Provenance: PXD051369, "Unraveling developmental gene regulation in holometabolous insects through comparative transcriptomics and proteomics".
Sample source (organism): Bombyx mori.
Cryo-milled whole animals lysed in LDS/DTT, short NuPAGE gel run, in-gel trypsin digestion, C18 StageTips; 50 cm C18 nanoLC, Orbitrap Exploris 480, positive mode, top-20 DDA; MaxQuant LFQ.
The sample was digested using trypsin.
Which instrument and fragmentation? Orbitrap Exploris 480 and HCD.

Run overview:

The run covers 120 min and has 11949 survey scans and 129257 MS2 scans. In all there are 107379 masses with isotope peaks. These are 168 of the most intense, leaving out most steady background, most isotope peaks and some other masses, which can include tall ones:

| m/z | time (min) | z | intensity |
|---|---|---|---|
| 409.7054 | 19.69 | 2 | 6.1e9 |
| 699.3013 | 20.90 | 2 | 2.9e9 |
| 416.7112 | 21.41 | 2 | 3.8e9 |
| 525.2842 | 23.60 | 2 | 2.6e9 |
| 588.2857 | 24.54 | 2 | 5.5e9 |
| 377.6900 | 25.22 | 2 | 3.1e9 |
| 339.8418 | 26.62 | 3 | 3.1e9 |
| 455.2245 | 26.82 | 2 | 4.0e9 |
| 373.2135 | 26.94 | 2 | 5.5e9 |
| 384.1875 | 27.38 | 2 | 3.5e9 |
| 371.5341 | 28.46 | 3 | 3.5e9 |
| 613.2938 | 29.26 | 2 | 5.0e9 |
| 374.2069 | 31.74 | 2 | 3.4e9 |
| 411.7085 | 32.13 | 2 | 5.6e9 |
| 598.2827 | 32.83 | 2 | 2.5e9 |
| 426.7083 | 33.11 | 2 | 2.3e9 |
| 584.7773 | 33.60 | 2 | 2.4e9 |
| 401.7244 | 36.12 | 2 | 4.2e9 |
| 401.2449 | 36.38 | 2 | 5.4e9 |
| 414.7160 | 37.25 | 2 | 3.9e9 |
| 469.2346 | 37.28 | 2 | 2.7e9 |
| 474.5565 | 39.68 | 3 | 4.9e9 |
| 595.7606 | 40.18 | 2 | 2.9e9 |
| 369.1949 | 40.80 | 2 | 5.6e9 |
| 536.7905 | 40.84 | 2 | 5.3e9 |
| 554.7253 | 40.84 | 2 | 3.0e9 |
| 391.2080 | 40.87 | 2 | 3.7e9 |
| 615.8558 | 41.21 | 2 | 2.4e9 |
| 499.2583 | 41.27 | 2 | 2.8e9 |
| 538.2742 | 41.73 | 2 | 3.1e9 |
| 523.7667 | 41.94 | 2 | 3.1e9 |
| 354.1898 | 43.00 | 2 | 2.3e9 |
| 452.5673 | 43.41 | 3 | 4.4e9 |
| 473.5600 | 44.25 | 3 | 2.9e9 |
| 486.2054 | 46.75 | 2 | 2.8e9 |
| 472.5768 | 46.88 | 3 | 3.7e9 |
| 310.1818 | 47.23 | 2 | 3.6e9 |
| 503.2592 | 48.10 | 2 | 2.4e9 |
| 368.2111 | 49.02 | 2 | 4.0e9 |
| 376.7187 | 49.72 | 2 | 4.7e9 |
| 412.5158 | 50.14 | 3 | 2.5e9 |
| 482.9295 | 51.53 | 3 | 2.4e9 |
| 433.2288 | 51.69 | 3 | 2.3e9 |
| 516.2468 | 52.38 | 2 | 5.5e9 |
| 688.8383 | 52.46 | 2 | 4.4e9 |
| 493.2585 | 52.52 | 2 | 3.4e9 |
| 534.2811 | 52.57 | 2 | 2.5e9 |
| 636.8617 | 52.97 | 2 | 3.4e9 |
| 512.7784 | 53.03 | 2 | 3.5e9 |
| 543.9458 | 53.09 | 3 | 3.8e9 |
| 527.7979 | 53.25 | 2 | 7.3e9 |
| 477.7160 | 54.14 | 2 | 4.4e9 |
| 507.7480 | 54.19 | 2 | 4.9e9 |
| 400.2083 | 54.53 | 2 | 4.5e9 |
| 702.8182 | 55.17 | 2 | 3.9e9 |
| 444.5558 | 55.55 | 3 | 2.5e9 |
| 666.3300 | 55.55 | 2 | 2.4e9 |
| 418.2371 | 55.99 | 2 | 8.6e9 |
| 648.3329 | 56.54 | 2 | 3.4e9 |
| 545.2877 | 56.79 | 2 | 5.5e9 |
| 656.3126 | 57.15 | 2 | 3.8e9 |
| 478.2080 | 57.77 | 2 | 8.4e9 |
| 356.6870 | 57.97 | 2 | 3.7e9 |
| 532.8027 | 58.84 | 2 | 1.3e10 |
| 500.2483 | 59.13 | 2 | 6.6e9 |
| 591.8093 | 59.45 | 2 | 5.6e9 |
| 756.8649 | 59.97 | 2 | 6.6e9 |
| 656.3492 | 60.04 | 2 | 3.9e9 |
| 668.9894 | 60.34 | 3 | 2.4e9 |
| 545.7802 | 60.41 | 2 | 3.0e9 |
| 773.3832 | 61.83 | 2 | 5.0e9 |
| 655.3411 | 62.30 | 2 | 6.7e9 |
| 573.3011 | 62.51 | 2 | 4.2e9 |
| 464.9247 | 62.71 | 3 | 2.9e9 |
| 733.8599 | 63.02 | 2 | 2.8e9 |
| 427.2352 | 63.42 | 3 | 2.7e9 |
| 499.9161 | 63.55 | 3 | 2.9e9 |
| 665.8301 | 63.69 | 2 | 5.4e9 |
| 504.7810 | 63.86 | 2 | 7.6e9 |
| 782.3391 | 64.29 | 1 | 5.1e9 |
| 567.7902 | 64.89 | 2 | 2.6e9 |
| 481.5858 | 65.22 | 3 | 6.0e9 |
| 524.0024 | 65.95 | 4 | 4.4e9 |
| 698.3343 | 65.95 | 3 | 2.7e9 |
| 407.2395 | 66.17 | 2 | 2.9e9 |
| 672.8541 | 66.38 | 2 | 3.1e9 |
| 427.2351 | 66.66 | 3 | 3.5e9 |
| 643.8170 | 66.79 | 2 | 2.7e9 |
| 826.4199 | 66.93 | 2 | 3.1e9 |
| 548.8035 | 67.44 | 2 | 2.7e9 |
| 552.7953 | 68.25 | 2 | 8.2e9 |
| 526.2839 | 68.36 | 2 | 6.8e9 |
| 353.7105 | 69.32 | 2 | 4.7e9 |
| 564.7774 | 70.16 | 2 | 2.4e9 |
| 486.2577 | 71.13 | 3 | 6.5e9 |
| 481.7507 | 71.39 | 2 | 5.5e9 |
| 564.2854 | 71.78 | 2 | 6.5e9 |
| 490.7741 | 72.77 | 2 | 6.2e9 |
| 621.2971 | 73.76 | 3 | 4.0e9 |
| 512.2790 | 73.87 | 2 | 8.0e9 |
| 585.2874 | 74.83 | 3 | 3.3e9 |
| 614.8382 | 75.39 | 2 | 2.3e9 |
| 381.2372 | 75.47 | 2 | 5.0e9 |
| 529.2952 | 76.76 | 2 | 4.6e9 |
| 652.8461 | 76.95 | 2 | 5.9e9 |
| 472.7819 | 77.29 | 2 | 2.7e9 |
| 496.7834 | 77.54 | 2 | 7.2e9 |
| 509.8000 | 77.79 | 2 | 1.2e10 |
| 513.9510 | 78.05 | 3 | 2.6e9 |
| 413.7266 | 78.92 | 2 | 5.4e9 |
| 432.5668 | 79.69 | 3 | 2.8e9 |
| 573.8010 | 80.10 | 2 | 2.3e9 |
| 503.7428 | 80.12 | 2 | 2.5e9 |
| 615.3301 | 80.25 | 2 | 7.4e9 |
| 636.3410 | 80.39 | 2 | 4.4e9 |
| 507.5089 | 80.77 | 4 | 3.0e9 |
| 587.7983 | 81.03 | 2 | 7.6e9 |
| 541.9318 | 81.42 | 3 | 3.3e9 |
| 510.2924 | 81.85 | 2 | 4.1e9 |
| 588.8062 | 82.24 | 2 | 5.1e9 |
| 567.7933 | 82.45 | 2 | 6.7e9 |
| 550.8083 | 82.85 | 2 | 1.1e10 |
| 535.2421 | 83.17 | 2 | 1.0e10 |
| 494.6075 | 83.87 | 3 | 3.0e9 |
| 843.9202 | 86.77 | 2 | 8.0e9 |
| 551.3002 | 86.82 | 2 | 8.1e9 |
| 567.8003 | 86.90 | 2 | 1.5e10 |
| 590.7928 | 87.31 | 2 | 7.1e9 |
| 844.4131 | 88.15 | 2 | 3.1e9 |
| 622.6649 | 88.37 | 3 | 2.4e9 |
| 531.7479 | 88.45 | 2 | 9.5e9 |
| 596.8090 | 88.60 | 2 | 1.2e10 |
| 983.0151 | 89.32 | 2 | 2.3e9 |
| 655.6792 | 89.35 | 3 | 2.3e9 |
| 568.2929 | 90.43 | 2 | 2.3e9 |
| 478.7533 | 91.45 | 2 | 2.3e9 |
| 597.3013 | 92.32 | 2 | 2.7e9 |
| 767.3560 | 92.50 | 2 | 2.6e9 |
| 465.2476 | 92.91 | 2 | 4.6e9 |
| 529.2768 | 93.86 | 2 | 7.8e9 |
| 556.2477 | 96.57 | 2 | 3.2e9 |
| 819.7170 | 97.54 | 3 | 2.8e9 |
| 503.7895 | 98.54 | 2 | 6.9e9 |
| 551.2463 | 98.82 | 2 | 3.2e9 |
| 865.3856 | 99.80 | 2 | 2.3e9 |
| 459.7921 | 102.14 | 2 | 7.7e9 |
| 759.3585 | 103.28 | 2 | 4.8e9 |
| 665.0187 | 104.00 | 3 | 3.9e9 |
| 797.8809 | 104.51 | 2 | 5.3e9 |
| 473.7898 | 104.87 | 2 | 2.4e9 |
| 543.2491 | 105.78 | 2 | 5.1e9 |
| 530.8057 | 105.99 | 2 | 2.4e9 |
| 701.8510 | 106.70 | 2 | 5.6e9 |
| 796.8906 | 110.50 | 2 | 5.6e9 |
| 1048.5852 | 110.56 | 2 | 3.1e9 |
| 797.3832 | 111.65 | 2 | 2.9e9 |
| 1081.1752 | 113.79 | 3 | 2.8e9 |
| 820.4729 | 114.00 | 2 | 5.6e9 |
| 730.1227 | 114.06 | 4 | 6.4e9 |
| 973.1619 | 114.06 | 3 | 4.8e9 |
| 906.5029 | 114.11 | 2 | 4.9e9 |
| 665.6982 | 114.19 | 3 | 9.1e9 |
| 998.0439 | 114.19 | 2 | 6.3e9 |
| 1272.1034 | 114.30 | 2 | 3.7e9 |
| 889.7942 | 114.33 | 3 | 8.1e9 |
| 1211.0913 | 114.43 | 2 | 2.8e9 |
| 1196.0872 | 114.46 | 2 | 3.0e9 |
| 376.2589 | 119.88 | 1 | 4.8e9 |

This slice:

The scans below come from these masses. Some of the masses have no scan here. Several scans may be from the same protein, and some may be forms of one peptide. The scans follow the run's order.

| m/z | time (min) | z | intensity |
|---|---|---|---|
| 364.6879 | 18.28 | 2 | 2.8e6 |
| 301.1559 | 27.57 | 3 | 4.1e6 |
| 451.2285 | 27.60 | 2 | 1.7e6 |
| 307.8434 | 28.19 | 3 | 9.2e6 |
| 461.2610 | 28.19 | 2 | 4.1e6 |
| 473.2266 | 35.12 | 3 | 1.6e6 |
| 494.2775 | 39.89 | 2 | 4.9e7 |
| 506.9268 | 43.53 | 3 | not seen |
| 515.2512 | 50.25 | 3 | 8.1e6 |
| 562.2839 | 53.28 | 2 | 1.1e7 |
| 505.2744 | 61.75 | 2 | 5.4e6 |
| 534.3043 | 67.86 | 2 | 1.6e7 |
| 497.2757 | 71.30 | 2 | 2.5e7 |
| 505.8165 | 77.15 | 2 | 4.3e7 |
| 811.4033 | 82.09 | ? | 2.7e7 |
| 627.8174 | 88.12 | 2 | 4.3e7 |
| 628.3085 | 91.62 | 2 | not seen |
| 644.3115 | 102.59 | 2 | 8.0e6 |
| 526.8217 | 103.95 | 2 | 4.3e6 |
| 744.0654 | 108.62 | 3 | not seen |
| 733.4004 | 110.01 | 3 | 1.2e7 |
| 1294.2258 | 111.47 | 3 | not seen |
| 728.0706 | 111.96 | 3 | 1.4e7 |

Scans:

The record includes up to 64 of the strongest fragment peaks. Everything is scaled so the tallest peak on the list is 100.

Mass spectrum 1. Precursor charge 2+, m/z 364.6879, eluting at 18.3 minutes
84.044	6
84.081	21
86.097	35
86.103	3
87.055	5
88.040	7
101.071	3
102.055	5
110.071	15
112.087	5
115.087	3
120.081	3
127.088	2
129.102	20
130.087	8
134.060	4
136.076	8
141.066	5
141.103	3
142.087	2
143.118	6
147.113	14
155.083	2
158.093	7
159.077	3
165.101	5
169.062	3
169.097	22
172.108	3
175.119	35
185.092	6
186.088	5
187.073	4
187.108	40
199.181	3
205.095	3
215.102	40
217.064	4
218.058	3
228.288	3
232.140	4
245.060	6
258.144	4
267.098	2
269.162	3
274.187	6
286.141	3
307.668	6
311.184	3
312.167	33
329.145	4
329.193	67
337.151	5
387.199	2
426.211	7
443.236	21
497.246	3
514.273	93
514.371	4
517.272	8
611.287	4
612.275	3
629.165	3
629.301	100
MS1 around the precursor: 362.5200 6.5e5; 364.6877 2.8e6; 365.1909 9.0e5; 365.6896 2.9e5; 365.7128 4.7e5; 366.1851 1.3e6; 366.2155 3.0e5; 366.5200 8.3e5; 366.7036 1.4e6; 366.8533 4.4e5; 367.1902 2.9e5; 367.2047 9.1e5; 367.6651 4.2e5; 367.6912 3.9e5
Possible peptides:
  VDANPGR	0.99
Peak annotations: 175.119 -> y1, 232.140 -> y2, 329.193 -> y3, 443.236 -> y4, 514.273 -> y5, 629.301 -> y6, 215.102 -> b2, 286.141 -> b3, 158.093 -> y1-NH3, 311.184 -> y3-H2O, 312.167 -> y3-NH3, 426.211 -> y4-NH3, 497.246 -> y5-NH3, 611.287 -> y6-H2O, 612.275 -> y6-NH3, 187.108 -> a2, 258.144 -> a3, 127.088 -> int(PG-CO), 155.083 -> int(PG), 159.077 -> int(DA-CO), 186.088 -> int(AN), 187.073 -> int(DA), 87.055 -> N immonium, 88.040 -> D immonium, 112.087 -> R-NH3 immonium

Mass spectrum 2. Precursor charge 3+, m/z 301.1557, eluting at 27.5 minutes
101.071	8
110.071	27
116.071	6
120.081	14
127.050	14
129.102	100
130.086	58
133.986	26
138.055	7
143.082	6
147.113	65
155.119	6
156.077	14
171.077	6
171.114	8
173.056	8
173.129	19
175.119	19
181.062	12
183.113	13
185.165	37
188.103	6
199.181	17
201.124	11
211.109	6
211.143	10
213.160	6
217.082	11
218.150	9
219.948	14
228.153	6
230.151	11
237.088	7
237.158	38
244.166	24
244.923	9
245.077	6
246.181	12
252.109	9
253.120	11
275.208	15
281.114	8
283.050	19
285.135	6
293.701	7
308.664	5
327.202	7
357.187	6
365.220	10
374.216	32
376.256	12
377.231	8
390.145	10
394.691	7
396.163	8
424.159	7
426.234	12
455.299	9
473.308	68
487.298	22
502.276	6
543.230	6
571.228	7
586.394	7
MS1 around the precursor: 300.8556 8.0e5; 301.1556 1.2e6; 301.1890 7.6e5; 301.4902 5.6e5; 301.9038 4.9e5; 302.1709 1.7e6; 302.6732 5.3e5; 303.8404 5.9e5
Possible peptides:
  LGDNHFAK	0.99
Peak annotations: 147.113 -> y1, 218.150 -> y2, 365.220 -> y3, 183.113 -> y3++, 502.276 -> y4, 308.664 -> y5++, 394.691 -> y7++, 171.114 -> b2, 129.102 -> y1-H2O, 130.086 -> y1-NH3, 201.124 -> y2-NH3, 424.159 -> int(GDNH), 110.071 -> H immonium, 120.081 -> F immonium

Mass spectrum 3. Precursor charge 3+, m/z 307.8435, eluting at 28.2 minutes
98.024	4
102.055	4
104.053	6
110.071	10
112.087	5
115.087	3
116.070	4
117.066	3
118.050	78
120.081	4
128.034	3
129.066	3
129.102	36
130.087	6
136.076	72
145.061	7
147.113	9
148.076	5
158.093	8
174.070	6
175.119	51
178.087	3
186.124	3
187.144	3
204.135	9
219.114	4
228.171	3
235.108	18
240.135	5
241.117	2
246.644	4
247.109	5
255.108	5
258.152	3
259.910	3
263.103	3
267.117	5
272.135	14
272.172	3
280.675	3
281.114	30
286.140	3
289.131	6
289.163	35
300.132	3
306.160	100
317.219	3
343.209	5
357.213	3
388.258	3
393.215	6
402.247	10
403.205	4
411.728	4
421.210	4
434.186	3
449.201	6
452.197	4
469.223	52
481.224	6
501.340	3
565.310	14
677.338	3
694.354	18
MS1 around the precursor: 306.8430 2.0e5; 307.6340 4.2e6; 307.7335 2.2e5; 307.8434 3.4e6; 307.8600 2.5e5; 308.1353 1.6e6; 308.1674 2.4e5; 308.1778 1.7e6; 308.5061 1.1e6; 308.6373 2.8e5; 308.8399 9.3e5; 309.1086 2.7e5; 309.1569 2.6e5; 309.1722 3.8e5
Possible peptides:
  VKEYLNR	0.99
Peak annotations: 175.119 -> y1, 289.163 -> y2, 402.247 -> y3, 565.310 -> y4, 694.354 -> y5, 411.728 -> y6++, 228.171 -> b2, 357.213 -> b3, 158.093 -> y1-NH3, 272.135 -> y2-NH3, 421.210 -> int(KEY), 102.055 -> E immonium, 112.087 -> R-NH3 immonium, 136.076 -> Y immonium

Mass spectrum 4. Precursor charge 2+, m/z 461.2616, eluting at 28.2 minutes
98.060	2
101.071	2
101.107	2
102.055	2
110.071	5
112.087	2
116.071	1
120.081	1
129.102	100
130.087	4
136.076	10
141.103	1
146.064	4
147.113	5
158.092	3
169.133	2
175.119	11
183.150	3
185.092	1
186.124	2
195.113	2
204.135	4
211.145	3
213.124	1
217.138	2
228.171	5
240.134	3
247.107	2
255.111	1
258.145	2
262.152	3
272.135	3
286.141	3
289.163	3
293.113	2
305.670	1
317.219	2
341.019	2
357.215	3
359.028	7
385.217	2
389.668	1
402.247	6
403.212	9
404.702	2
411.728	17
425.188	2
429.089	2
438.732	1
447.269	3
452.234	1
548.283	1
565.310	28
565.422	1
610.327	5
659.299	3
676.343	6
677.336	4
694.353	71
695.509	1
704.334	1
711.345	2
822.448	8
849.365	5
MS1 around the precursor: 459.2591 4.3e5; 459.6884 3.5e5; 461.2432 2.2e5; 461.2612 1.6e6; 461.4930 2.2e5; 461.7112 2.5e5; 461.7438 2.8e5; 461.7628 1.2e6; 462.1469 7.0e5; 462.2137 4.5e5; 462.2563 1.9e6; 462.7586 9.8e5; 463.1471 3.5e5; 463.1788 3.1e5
The same neutral mass as scan 3, at another charge and at about the same time. Recurring here: that scan's b2, b3, y1, y2, y3, y4, y5 and y6++.
Possible peptides:
  VKEYLNR	0.99
Peak annotations: 175.119 -> y1, 289.163 -> y2, 402.247 -> y3, 565.310 -> y4, 694.353 -> y5, 822.448 -> y6, 411.728 -> y6++, 228.171 -> b2, 357.215 -> b3, 158.092 -> y1-NH3, 272.135 -> y2-NH3, 385.217 -> y3-NH3, 548.283 -> y4-NH3, 676.343 -> y5-H2O, 403.212 -> y6-NH3++, 211.145 -> b2-NH3, 240.134 -> int(KE-H2O), 258.145 -> int(KE), 293.113 -> int(EY), 101.107 -> K immonium, 102.055 -> E immonium, 112.087 -> R-NH3 immonium, 136.076 -> Y immonium

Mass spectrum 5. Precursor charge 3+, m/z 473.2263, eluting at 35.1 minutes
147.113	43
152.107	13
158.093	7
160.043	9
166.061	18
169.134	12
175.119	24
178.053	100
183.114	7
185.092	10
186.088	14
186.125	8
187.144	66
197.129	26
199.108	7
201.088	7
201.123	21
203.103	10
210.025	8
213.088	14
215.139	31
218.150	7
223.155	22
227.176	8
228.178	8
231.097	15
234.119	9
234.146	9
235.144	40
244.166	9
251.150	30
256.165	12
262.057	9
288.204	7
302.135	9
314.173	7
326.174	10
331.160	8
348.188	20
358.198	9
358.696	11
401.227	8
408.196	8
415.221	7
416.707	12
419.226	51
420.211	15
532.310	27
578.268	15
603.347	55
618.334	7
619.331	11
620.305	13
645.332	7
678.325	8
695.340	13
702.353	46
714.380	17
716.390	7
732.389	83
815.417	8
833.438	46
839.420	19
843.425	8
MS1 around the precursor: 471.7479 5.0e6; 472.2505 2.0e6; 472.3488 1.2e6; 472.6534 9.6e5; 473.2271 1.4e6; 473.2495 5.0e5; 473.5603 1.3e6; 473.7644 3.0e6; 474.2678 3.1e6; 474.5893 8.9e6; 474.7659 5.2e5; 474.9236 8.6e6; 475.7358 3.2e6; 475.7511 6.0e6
Possible peptides:
  YVANMHGNEAVGR	0.90
Peak annotations: 175.119 -> y1, 645.332 -> y6, 702.353 -> y7, 839.420 -> y8, 420.211 -> y8++, 578.268 -> y11++, 158.093 -> y1-NH3, 235.144 -> a2

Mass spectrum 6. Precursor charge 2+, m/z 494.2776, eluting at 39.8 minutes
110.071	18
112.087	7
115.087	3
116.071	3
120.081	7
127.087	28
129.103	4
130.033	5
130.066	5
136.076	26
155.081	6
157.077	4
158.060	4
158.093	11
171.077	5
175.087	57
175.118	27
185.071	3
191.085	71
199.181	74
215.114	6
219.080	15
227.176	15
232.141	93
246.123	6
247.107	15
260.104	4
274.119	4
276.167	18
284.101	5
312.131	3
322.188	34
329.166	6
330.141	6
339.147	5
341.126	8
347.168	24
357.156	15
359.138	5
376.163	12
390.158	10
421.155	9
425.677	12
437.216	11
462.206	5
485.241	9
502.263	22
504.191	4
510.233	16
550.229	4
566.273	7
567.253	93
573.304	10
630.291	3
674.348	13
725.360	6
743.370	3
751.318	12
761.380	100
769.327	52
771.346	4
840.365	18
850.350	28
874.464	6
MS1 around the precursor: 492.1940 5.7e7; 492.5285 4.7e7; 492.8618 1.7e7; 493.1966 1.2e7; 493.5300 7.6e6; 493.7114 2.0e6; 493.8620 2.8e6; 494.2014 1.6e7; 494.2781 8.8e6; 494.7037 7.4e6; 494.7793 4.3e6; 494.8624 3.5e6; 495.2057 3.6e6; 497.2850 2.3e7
Possible peptides:
  LISTAPETR	0.99
Peak annotations: 175.118 -> y1, 276.167 -> y2, 502.263 -> y4, 573.304 -> y5, 674.348 -> y6, 761.380 -> y7, 874.464 -> y8, 227.176 -> b2, 158.093 -> y1-NH3, 485.241 -> y4-NH3, 329.166 -> y6-NH3++, 743.370 -> y7-H2O, 199.181 -> a2, 112.087 -> R-NH3 immonium

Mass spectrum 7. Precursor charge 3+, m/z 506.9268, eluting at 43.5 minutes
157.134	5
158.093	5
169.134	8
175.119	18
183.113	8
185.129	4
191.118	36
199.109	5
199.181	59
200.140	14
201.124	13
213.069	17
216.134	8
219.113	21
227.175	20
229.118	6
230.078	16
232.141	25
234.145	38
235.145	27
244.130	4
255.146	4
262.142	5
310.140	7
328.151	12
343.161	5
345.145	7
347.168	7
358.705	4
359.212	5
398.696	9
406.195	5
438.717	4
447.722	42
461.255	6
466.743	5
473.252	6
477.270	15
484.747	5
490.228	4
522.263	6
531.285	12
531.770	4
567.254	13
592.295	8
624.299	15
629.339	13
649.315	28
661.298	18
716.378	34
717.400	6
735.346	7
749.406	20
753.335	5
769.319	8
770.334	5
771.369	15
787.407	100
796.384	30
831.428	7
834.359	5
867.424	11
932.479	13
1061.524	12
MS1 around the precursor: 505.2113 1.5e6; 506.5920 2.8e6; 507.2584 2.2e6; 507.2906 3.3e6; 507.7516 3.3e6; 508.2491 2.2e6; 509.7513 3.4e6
Possible peptides:
  LDNIETDGKENIR picked at isotope +2	0.90
Peak annotations: 175.119 -> y1, 531.285 -> y4, 358.705 -> y6++, 831.428 -> y7, 932.479 -> y8, 466.743 -> y8++, 1061.524 -> y9, 229.118 -> b2, 343.161 -> b3, 158.093 -> y1-NH3, 522.263 -> y9-H2O++, 201.124 -> a2

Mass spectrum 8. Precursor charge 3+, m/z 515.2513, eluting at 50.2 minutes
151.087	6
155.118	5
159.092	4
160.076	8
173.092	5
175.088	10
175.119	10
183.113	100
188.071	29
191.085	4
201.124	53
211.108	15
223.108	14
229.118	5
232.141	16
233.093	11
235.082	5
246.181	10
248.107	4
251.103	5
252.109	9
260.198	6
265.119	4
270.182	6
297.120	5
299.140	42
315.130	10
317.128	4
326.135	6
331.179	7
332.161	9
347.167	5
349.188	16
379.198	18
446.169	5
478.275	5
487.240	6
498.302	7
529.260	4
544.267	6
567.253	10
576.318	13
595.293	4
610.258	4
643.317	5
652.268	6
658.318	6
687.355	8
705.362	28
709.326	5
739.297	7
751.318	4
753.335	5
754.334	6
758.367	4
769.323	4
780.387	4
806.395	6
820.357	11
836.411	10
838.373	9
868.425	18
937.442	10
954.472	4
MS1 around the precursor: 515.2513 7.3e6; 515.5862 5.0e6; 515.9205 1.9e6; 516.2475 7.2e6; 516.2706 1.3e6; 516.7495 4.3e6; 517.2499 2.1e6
Possible peptides: not identified

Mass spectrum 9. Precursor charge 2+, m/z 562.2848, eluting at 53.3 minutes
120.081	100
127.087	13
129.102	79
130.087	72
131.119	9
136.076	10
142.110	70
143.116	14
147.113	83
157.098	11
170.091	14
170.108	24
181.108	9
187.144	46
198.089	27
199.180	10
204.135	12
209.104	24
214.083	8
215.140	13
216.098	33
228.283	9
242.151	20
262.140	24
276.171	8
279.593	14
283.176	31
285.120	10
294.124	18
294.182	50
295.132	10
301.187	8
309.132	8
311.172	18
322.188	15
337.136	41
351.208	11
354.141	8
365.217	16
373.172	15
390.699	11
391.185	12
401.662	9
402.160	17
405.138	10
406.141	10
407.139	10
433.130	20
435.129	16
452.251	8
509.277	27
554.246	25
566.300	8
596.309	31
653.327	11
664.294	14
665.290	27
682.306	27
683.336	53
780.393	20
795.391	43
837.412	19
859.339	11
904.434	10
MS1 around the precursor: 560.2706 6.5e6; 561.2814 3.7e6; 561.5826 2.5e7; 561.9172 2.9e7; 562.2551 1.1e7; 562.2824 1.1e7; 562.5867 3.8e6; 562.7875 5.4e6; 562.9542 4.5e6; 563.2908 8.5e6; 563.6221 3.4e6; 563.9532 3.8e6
Possible peptides:
  GGTLIQYEDK	0.99
Peak annotations: 147.113 -> y1, 262.140 -> y2, 391.185 -> y3, 554.246 -> y4, 682.306 -> y5, 795.391 -> y6, 216.098 -> b3, 129.102 -> y1-H2O, 130.087 -> y1-NH3, 373.172 -> y3-H2O, 664.294 -> y5-H2O, 198.089 -> b3-H2O, 311.172 -> b4-H2O, 136.076 -> Y immonium

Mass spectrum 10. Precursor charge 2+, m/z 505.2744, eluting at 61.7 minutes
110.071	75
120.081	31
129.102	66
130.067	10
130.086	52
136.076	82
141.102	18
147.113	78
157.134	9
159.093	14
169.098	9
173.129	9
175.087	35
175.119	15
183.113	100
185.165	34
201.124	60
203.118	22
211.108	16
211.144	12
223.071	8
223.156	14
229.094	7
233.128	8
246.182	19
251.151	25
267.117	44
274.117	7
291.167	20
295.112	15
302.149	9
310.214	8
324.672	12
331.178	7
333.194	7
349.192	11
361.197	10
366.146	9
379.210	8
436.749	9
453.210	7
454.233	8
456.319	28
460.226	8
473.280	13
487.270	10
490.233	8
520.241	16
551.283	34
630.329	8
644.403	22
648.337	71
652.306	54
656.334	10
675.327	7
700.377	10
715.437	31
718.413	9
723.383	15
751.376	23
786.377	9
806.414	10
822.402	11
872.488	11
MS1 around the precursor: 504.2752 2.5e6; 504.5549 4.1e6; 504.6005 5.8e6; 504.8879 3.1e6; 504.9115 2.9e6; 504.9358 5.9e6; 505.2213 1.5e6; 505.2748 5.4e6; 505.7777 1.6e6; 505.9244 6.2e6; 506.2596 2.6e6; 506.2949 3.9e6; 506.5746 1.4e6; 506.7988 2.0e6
Possible peptides:
  M[Oxidation]FASTPLVK	0.99
Peak annotations: 147.113 -> y1, 246.182 -> y2, 456.319 -> y4, 644.403 -> y6, 715.437 -> y7, 295.112 -> b2, 366.146 -> b3, 129.102 -> y1-H2O, 130.086 -> y1-NH3, 302.149 -> b3-CH4SO, 490.233 -> b5-CH4SO, 267.117 -> a2, 310.214 -> int(PLV), 120.081 -> F immonium

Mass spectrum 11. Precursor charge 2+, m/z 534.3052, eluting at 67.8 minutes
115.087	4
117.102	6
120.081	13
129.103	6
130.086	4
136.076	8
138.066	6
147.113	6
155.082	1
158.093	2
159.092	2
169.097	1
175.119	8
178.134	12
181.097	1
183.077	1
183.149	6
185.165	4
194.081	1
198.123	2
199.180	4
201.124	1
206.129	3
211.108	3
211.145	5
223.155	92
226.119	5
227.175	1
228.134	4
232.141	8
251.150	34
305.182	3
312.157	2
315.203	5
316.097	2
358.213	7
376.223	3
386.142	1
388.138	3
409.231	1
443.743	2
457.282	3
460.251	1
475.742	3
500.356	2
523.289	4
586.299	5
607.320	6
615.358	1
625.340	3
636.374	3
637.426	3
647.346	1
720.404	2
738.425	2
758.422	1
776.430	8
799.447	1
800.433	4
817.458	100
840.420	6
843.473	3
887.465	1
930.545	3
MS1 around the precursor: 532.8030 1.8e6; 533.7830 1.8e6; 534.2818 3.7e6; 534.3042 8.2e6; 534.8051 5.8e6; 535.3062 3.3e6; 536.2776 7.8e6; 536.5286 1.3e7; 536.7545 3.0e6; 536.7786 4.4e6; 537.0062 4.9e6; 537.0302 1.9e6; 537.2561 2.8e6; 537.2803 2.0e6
Possible peptides:
  HIPIFVEGR	0.99
Peak annotations: 175.119 -> y1, 232.141 -> y2, 460.251 -> y4, 607.320 -> y5, 720.404 -> y6, 817.458 -> y7, 409.231 -> y7++, 930.545 -> y8, 251.150 -> b2, 158.093 -> y1-NH3, 799.447 -> y7-H2O, 800.433 -> y7-NH3, 223.155 -> a2, 183.149 -> int(IP-CO), 211.145 -> int(IP), 358.213 -> int(PIF), 457.282 -> int(PIFV), 120.081 -> F immonium

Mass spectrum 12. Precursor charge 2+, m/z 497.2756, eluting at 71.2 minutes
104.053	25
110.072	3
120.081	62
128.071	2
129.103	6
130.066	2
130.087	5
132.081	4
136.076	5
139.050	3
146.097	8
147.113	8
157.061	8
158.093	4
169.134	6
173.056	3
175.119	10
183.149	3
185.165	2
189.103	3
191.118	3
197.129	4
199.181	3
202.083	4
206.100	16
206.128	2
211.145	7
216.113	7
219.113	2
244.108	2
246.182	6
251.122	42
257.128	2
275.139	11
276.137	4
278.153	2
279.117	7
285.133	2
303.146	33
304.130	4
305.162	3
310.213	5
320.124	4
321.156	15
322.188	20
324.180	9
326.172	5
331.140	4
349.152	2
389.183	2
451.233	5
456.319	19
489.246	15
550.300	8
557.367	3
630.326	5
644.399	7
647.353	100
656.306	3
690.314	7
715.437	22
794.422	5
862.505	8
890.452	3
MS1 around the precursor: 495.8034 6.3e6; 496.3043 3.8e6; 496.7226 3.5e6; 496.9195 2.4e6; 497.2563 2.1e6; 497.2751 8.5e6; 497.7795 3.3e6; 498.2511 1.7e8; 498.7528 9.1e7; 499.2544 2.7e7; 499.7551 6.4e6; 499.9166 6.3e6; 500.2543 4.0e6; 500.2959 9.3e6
Against scan 10, this peptide measures about 16.00 Da lighter. Shared peaks include that scan's y1, y2, y4, y6 and y7. Moved by the same mass: that scan's b2 to 279.117.
Possible peptides:
  MFASTPLVK	0.99
Peak annotations: 147.113 -> y1, 246.182 -> y2, 456.319 -> y4, 557.367 -> y5, 644.399 -> y6, 715.437 -> y7, 862.505 -> y8, 279.117 -> b2, 129.103 -> y1-H2O, 130.087 -> y1-NH3, 251.122 -> a2, 310.213 -> int(PLV), 104.053 -> M immonium, 120.081 -> F immonium

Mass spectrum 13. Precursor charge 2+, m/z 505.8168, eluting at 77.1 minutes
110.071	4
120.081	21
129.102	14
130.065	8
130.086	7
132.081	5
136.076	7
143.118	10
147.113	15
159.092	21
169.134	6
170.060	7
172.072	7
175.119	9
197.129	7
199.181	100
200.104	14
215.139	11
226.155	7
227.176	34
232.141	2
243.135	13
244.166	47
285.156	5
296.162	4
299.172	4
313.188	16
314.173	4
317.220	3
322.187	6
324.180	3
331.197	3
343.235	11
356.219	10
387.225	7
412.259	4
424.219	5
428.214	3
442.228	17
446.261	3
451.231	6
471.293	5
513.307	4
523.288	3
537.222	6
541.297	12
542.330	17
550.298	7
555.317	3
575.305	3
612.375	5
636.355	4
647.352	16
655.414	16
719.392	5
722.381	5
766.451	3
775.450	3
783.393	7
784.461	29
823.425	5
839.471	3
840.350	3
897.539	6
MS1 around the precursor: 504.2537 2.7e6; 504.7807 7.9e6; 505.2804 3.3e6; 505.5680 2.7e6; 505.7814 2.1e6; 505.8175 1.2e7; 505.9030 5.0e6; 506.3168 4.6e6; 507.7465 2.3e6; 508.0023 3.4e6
Possible peptides:
  LLEIAQVPK	0.99
Peak annotations: 147.113 -> y1, 244.166 -> y2, 343.235 -> y3, 471.293 -> y4, 542.330 -> y5, 655.414 -> y6, 784.461 -> y7, 897.539 -> y8, 227.176 -> b2, 356.219 -> b3, 129.102 -> y1-H2O, 130.086 -> y1-NH3, 226.155 -> y2-H2O, 766.451 -> y7-H2O, 199.181 -> a2, 169.134 -> int(VP-CO), 197.129 -> int(VP), 200.104 -> int(AQ), 215.139 -> int(LE-CO), 243.135 -> int(LE), 296.162 -> int(EIA-H2O), 299.172 -> int(AQV), 313.188 -> int(IAQ), 314.173 -> int(EIA), 412.259 -> int(IAQV), 442.228 -> int(EIAQ)

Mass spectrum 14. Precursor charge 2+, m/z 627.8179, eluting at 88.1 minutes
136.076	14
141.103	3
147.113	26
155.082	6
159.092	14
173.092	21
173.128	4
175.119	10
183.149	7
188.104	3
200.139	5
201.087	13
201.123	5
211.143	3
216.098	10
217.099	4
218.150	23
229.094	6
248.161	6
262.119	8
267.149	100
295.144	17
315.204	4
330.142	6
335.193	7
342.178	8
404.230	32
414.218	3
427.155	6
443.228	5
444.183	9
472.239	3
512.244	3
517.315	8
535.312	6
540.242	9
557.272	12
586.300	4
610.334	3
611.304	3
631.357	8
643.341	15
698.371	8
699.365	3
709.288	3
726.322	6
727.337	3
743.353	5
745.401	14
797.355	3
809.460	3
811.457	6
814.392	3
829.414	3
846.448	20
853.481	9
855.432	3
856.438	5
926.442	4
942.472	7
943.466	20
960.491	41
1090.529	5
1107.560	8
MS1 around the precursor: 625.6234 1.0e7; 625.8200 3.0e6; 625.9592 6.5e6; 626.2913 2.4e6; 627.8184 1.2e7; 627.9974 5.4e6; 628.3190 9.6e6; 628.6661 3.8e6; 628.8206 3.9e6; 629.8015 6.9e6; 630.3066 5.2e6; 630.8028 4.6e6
Possible peptides:
  FFNTNNLWAK	0.99
Peak annotations: 147.113 -> y1, 218.150 -> y2, 404.230 -> y3, 517.315 -> y4, 631.357 -> y5, 745.401 -> y6, 846.448 -> y7, 960.491 -> y8, 1107.560 -> y9, 295.144 -> b2, 200.139 -> y2-H2O, 201.123 -> y2-NH3, 829.414 -> y7-NH3, 942.472 -> y8-H2O, 943.466 -> y8-NH3, 472.239 -> y8-NH3++, 267.149 -> a2, 188.104 -> int(NT-CO), 216.098 -> int(NT), 229.094 -> int(NN), 262.119 -> int(FN), 330.142 -> int(NTN), 342.178 -> int(NNL), 443.228 -> int(TNNL), 444.183 -> int(NTNN), 159.092 -> W immonium
Another precursor seems to contribute: AEAM[Oxidation]RPAQSILYSLSTK, charge 3, m/z 628.00; its peaks: 201.087 -> b2, 248.161 -> y2, 335.193 -> y3, 535.312 -> y5, 698.371 -> y6, 743.353 -> b7, 811.457 -> y7

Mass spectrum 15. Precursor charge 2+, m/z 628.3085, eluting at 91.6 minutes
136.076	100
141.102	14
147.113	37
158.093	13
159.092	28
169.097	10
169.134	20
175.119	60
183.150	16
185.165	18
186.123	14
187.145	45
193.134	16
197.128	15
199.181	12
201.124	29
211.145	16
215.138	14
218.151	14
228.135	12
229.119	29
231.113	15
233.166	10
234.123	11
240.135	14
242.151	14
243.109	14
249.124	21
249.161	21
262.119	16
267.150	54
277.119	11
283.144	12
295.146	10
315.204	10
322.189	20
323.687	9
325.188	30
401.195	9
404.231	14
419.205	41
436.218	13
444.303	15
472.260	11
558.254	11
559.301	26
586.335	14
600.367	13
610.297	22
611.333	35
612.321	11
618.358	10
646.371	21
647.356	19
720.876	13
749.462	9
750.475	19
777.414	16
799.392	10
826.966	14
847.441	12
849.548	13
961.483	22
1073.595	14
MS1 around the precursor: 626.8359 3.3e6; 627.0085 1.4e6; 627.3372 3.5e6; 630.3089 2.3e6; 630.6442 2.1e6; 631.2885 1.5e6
Possible peptides:
  FFNTN[Deamidated]NLWAK	0.30
  FFNTNN[Deamidated]LWAK	0.30
The fragments leave the site open.
Peak annotations, taking the likeliest candidate: 147.113 -> y1, 218.151 -> y2, 404.231 -> y3, 847.441 -> y7, 961.483 -> y8, 295.146 -> b2, 201.124 -> y2-NH3, 267.150 -> a2, 159.092 -> W immonium

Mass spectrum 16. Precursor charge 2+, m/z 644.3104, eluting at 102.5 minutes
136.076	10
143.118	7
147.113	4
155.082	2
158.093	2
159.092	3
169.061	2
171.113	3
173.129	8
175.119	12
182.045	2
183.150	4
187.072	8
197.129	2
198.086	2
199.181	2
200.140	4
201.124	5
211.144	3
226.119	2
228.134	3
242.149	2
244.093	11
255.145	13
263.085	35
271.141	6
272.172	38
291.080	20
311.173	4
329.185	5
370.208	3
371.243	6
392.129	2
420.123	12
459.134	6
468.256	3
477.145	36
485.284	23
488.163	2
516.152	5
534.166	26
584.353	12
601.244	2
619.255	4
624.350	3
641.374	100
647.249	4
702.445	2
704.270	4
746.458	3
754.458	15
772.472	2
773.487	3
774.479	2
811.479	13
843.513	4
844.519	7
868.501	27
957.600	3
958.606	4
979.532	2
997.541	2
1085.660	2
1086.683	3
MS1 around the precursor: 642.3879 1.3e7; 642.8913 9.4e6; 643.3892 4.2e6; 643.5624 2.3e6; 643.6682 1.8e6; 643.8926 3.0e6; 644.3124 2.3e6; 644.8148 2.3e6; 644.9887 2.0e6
Possible peptides:
  C[Pyro-carbamidomethyl]FEGGIGVNVPR	0.75
Peak annotations: 175.119 -> y1, 272.172 -> y2, 371.243 -> y3, 485.284 -> y4, 584.353 -> y5, 641.374 -> y6, 754.458 -> y7, 811.479 -> y8, 868.501 -> y9, 997.541 -> y10, 291.080 -> b2, 420.123 -> b3, 477.145 -> b4, 534.166 -> b5, 647.249 -> b6, 704.270 -> b7, 158.093 -> y1-NH3, 255.145 -> y2-NH3, 468.256 -> y4-NH3, 624.350 -> y6-NH3, 979.532 -> y10-H2O, 459.134 -> b4-H2O, 516.152 -> b5-H2O, 263.085 -> a2, 392.129 -> a3, 619.255 -> a6, 143.118 -> int(GI-CO), 169.061 -> int(EG-H2O), 171.113 -> int(GI), 187.072 -> int(EG), 197.129 -> int(VP), 228.134 -> int(GGI), 244.093 -> int(EGG), 271.141 -> int(GVN), 311.173 -> int(NVP), 370.208 -> int(GVNV)

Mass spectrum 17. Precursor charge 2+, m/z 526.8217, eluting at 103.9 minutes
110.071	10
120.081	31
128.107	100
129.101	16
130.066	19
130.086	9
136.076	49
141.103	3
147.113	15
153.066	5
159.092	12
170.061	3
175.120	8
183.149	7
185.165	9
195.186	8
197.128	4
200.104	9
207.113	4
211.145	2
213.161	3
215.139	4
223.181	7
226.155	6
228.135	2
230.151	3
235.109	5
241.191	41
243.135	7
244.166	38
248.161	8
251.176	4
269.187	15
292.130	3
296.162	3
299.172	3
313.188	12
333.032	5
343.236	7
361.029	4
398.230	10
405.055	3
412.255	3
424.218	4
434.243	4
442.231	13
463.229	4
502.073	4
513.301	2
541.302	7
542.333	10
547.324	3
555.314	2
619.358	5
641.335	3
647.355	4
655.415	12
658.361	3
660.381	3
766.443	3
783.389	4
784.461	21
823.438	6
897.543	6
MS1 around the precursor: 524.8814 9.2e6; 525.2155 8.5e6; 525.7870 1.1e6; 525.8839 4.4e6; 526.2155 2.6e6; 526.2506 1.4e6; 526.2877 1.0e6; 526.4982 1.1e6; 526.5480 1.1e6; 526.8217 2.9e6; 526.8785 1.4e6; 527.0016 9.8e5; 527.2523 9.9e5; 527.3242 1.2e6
Compared with scan 13, the neutral mass is about 42.01 Da heavier. Recurring here: that scan's y1, y2, y3, y5, y6, y7 and y8. Shifted by that mass: that scan's b2 to 269.187, b3 to 398.230.
Possible peptides:
  [Acetyl]-LLEIAQVPK	0.85
Peak annotations: 147.113 -> y1, 244.166 -> y2, 343.236 -> y3, 542.333 -> y5, 655.415 -> y6, 784.461 -> y7, 897.543 -> y8, 269.187 -> b2, 398.230 -> b3, 129.101 -> y1-H2O, 130.086 -> y1-NH3, 226.155 -> y2-H2O, 766.443 -> y7-H2O, 251.176 -> b2-H2O, 128.107 -> a1, 241.191 -> a2, 197.128 -> int(VP), 200.104 -> int(AQ), 215.139 -> int(LE-CO), 228.135 -> int(QV), 243.135 -> int(LE), 299.172 -> int(AQV), 313.188 -> int(IAQ), 412.255 -> int(IAQV), 442.231 -> int(EIAQ)

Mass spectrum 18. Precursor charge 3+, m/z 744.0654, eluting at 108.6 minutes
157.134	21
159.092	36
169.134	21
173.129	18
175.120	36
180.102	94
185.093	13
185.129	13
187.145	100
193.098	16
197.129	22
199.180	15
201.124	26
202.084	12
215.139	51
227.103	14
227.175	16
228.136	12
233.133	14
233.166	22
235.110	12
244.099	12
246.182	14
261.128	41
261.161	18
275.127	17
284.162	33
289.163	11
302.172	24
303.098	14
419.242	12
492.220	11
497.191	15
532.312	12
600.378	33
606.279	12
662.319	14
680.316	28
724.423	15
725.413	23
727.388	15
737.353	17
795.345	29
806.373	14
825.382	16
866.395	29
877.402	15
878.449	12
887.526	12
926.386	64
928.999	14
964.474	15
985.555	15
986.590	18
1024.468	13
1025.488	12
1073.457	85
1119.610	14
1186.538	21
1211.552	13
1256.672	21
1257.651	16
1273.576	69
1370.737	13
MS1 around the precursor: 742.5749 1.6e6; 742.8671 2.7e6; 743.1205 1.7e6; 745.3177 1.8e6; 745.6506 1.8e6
Possible peptides:
  IM[Oxidation]ITATDVIHSW[Dioxidation]TIPSLGVK	0.35
Peak annotations: 246.182 -> y2, 600.378 -> y6, 1119.610 -> y10, 1256.672 -> y11, 928.999 -> y17++, 261.128 -> b2, 197.129 -> b2-CH4SO, 233.133 -> a2, 159.092 -> W immonium

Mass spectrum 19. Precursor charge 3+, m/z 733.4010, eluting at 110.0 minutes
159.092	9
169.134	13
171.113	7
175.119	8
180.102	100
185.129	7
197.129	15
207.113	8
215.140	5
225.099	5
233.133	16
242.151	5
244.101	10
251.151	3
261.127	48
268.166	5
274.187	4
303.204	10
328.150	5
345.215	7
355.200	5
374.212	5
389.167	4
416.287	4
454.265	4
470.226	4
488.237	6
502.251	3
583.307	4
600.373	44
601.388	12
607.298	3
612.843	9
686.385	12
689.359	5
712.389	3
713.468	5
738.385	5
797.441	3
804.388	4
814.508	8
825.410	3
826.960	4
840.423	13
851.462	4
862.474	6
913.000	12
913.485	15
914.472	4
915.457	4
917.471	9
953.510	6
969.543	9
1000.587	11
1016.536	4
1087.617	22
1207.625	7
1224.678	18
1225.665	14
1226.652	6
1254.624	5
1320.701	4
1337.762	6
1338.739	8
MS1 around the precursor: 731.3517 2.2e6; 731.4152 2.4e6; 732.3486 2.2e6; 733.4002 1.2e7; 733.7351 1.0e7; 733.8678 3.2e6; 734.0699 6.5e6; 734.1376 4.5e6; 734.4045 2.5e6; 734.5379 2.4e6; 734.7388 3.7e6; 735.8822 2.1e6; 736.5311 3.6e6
Possible peptides:
  IM[Oxidation]ITATDVIHSWTIPSLGVK	0.99
Peak annotations: 303.204 -> y3, 416.287 -> y4, 600.373 -> y6, 814.508 -> y8, 1000.587 -> y9, 1087.617 -> y10, 1224.678 -> y11, 612.843 -> y11++, 1337.762 -> y12, 826.960 -> y15++, 862.474 -> y16++, 913.000 -> y17++, 969.543 -> y18++, 261.127 -> b2, 374.212 -> b3, 197.129 -> b2-CH4SO, 797.441 -> b8-CH4SO, 1320.701 -> b12-CH4SO, 233.133 -> a2, 355.200 -> int(PSLG), 389.167 -> int(TATD), 454.265 -> int(PSLGV), 159.092 -> W immonium

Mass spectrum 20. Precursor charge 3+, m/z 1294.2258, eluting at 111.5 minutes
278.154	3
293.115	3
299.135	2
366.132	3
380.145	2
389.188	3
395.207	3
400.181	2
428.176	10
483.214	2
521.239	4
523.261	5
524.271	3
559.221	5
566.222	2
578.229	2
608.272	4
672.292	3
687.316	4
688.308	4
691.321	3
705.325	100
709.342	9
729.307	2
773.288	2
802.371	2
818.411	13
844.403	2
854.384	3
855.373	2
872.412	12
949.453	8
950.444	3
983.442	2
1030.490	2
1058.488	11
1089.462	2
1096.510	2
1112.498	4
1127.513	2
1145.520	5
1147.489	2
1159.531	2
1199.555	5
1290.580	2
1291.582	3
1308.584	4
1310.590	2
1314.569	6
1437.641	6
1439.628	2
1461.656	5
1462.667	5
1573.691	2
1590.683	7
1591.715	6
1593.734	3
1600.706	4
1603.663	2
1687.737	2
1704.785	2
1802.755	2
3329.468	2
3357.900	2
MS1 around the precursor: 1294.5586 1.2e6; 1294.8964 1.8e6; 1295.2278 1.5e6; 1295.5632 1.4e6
Possible peptides:
  SIGHQWYWSYEYSDFNNIEFDSYMIPSNEMK	0.99
Peak annotations: 278.154 -> y2, 521.239 -> y4, 608.272 -> y5, 705.325 -> y6, 818.411 -> y7, 949.453 -> y8, 1112.498 -> y9, 1199.555 -> y10, 1314.569 -> y11, 1461.656 -> y12, 1590.683 -> y13, 395.207 -> b4, 523.261 -> b5, 709.342 -> b6, 872.412 -> b7, 1058.488 -> b8, 1145.520 -> b9, 1308.584 -> b10, 1437.641 -> b11, 1600.706 -> b12, 1687.737 -> b13, 1802.755 -> b14, 1089.462 -> b17++, 389.188 -> y3-H2O, 687.316 -> y6-H2O, 688.308 -> y6-NH3, 691.321 -> b6-H2O, 854.384 -> b7-H2O, 855.373 -> b7-NH3, 1127.513 -> b9-H2O, 1290.580 -> b10-H2O, 1030.490 -> a8, 293.115 -> int(YE), 299.135 -> int(PSN), 366.132 -> int(YSD), 380.145 -> int(SYE), 428.176 -> int(PSNE), 559.221 -> int(PSNEM), 1291.582 -> b10-H2O 13C, 1462.667 -> y12 13C

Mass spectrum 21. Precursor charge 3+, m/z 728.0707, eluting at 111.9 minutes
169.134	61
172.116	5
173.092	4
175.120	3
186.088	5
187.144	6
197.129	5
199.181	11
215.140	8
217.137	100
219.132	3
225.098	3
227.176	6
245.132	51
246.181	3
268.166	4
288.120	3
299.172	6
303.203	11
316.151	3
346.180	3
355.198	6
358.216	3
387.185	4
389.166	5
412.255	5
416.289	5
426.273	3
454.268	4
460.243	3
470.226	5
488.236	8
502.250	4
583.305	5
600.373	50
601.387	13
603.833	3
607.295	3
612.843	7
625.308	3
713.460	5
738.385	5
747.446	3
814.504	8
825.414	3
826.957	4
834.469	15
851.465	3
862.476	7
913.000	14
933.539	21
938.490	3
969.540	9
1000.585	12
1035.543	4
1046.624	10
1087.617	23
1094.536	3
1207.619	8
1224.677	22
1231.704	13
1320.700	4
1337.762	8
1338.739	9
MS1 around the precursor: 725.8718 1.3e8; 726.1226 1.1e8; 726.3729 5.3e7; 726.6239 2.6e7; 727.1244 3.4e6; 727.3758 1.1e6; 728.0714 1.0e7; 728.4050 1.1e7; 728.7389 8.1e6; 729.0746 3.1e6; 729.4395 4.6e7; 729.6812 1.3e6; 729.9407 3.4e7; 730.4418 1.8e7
Relative to scan 19, this peptide measures about 15.99 Da lighter. Shared peaks include that scan's y10, y11, y11++, y12, y15++, y16++, y17++ and y18++. Shifted by that mass: scan 19's b2 to 245.132, b3 to 358.216.
Possible peptides:
  IMITATDVIHSWTIPSLGVK	0.99
Peak annotations: 246.181 -> y2, 303.203 -> y3, 416.289 -> y4, 600.373 -> y6, 713.460 -> y7, 814.504 -> y8, 1000.585 -> y9, 1087.617 -> y10, 1224.677 -> y11, 612.843 -> y11++, 1337.762 -> y12, 826.957 -> y15++, 862.476 -> y16++, 913.000 -> y17++, 969.540 -> y18++, 245.132 -> b2, 358.216 -> b3, 603.833 -> y11-H2O++, 217.137 -> a2, 173.092 -> int(TA), 187.144 -> int(IT-CO), 197.129 -> int(IT-H2O), 215.140 -> int(IT), 225.098 -> int(HS), 288.120 -> int(ATD), 316.151 -> int(TDV), 346.180 -> int(MIT), 355.198 -> int(PSLG), 389.166 -> int(TATD), 454.268 -> int(PSLGV)

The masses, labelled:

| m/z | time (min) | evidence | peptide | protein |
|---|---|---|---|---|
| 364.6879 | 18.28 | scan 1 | VDANPGR | COII |
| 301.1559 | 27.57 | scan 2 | LGDNHFAK | UTP--glucose-1-phosphate uridylyltransferase (A0A8R1WMA5) |
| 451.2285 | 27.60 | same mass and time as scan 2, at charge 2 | LGDNHFAK | UTP--glucose-1-phosphate uridylyltransferase (A0A8R1WMA5) |
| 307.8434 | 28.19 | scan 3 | VKEYLNR | UTP--glucose-1-phosphate uridylyltransferase (A0A8R1WMA5) |
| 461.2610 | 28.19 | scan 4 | VKEYLNR | UTP--glucose-1-phosphate uridylyltransferase (A0A8R1WMA5) |
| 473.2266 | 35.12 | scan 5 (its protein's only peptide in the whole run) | YVANMHGNEAVGR | Peptidase M14 domain-containing protein (A0A8R2GC14) (rests on one peptide) |
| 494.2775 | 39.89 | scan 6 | LISTAPETR | UTP--glucose-1-phosphate uridylyltransferase (A0A8R1WMA5) |
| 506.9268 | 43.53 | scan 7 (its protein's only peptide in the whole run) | LDNIETDGKENIR picked at isotope +2 | Samui (rests on one peptide) |
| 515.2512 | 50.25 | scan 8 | unassigned | - |
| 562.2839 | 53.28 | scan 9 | GGTLIQYEDK | UTP--glucose-1-phosphate uridylyltransferase (A0A8R1WMA5) |
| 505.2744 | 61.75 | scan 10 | M[Oxidation]FASTPLVK | UTP--glucose-1-phosphate uridylyltransferase (A0A8R1WMA5) |
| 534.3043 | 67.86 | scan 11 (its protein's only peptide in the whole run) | HIPIFVEGR | Samui (rests on one peptide) |
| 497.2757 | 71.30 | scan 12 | MFASTPLVK | UTP--glucose-1-phosphate uridylyltransferase (A0A8R1WMA5) |
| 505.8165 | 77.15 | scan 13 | LLEIAQVPK | UTP--glucose-1-phosphate uridylyltransferase (A0A8R1WMA5) |
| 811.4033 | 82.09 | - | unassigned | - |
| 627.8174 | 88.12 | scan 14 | FFNTNNLWAK | UTP--glucose-1-phosphate uridylyltransferase (A0A8R1WMA5) |
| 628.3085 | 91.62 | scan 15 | FFNTN[Deamidated]NLWAK (only a guess) | UTP--glucose-1-phosphate uridylyltransferase (A0A8R1WMA5), if the peptide is right |
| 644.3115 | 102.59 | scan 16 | C[Pyro-carbamidomethyl]FEGGIGVNVPR (uncertain) | UTP--glucose-1-phosphate uridylyltransferase (A0A8R1WMA5), if the peptide is right |
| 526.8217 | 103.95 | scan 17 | [Acetyl]-LLEIAQVPK | UTP--glucose-1-phosphate uridylyltransferase (A0A8R1WMA5) |
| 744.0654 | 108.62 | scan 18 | IM[Oxidation]ITATDVIHSW[Dioxidation]TIPSLGVK (only a guess) | COII, if the peptide is right |
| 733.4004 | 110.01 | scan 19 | IM[Oxidation]ITATDVIHSWTIPSLGVK | COII |
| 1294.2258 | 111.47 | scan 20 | SIGHQWYWSYEYSDFNNIEFDSYMIPSNEMK | COII |
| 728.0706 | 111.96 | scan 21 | IMITATDVIHSWTIPSLGVK | COII |

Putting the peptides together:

- Scans 1, 19, 20 and 21: 3 peptides of Cytochrome c oxidase subunit 2 (COII, Q9MID9). These scans cover residues 99-129 and 152-178 of its 227 residues. Scan 18 may belong here too.
- Scans 2, 3, 4, 6, 9, 10, 12, 13, 14 and 17: 7 peptides of UTP--glucose-1-phosphate uridylyltransferase (A0A8R1WMA5). These scans cover residues 53-61, 305-314, 317-325, 339-348 and 436-459 of its 522 residues. Scans 15 and 16 may belong here too.
- Scans 7 and 11: 2 peptides of BAG domain-containing protein Samui (Samui, Q9BLJ6). These scans cover residues 205-213 and 424-436 of its 677 residues.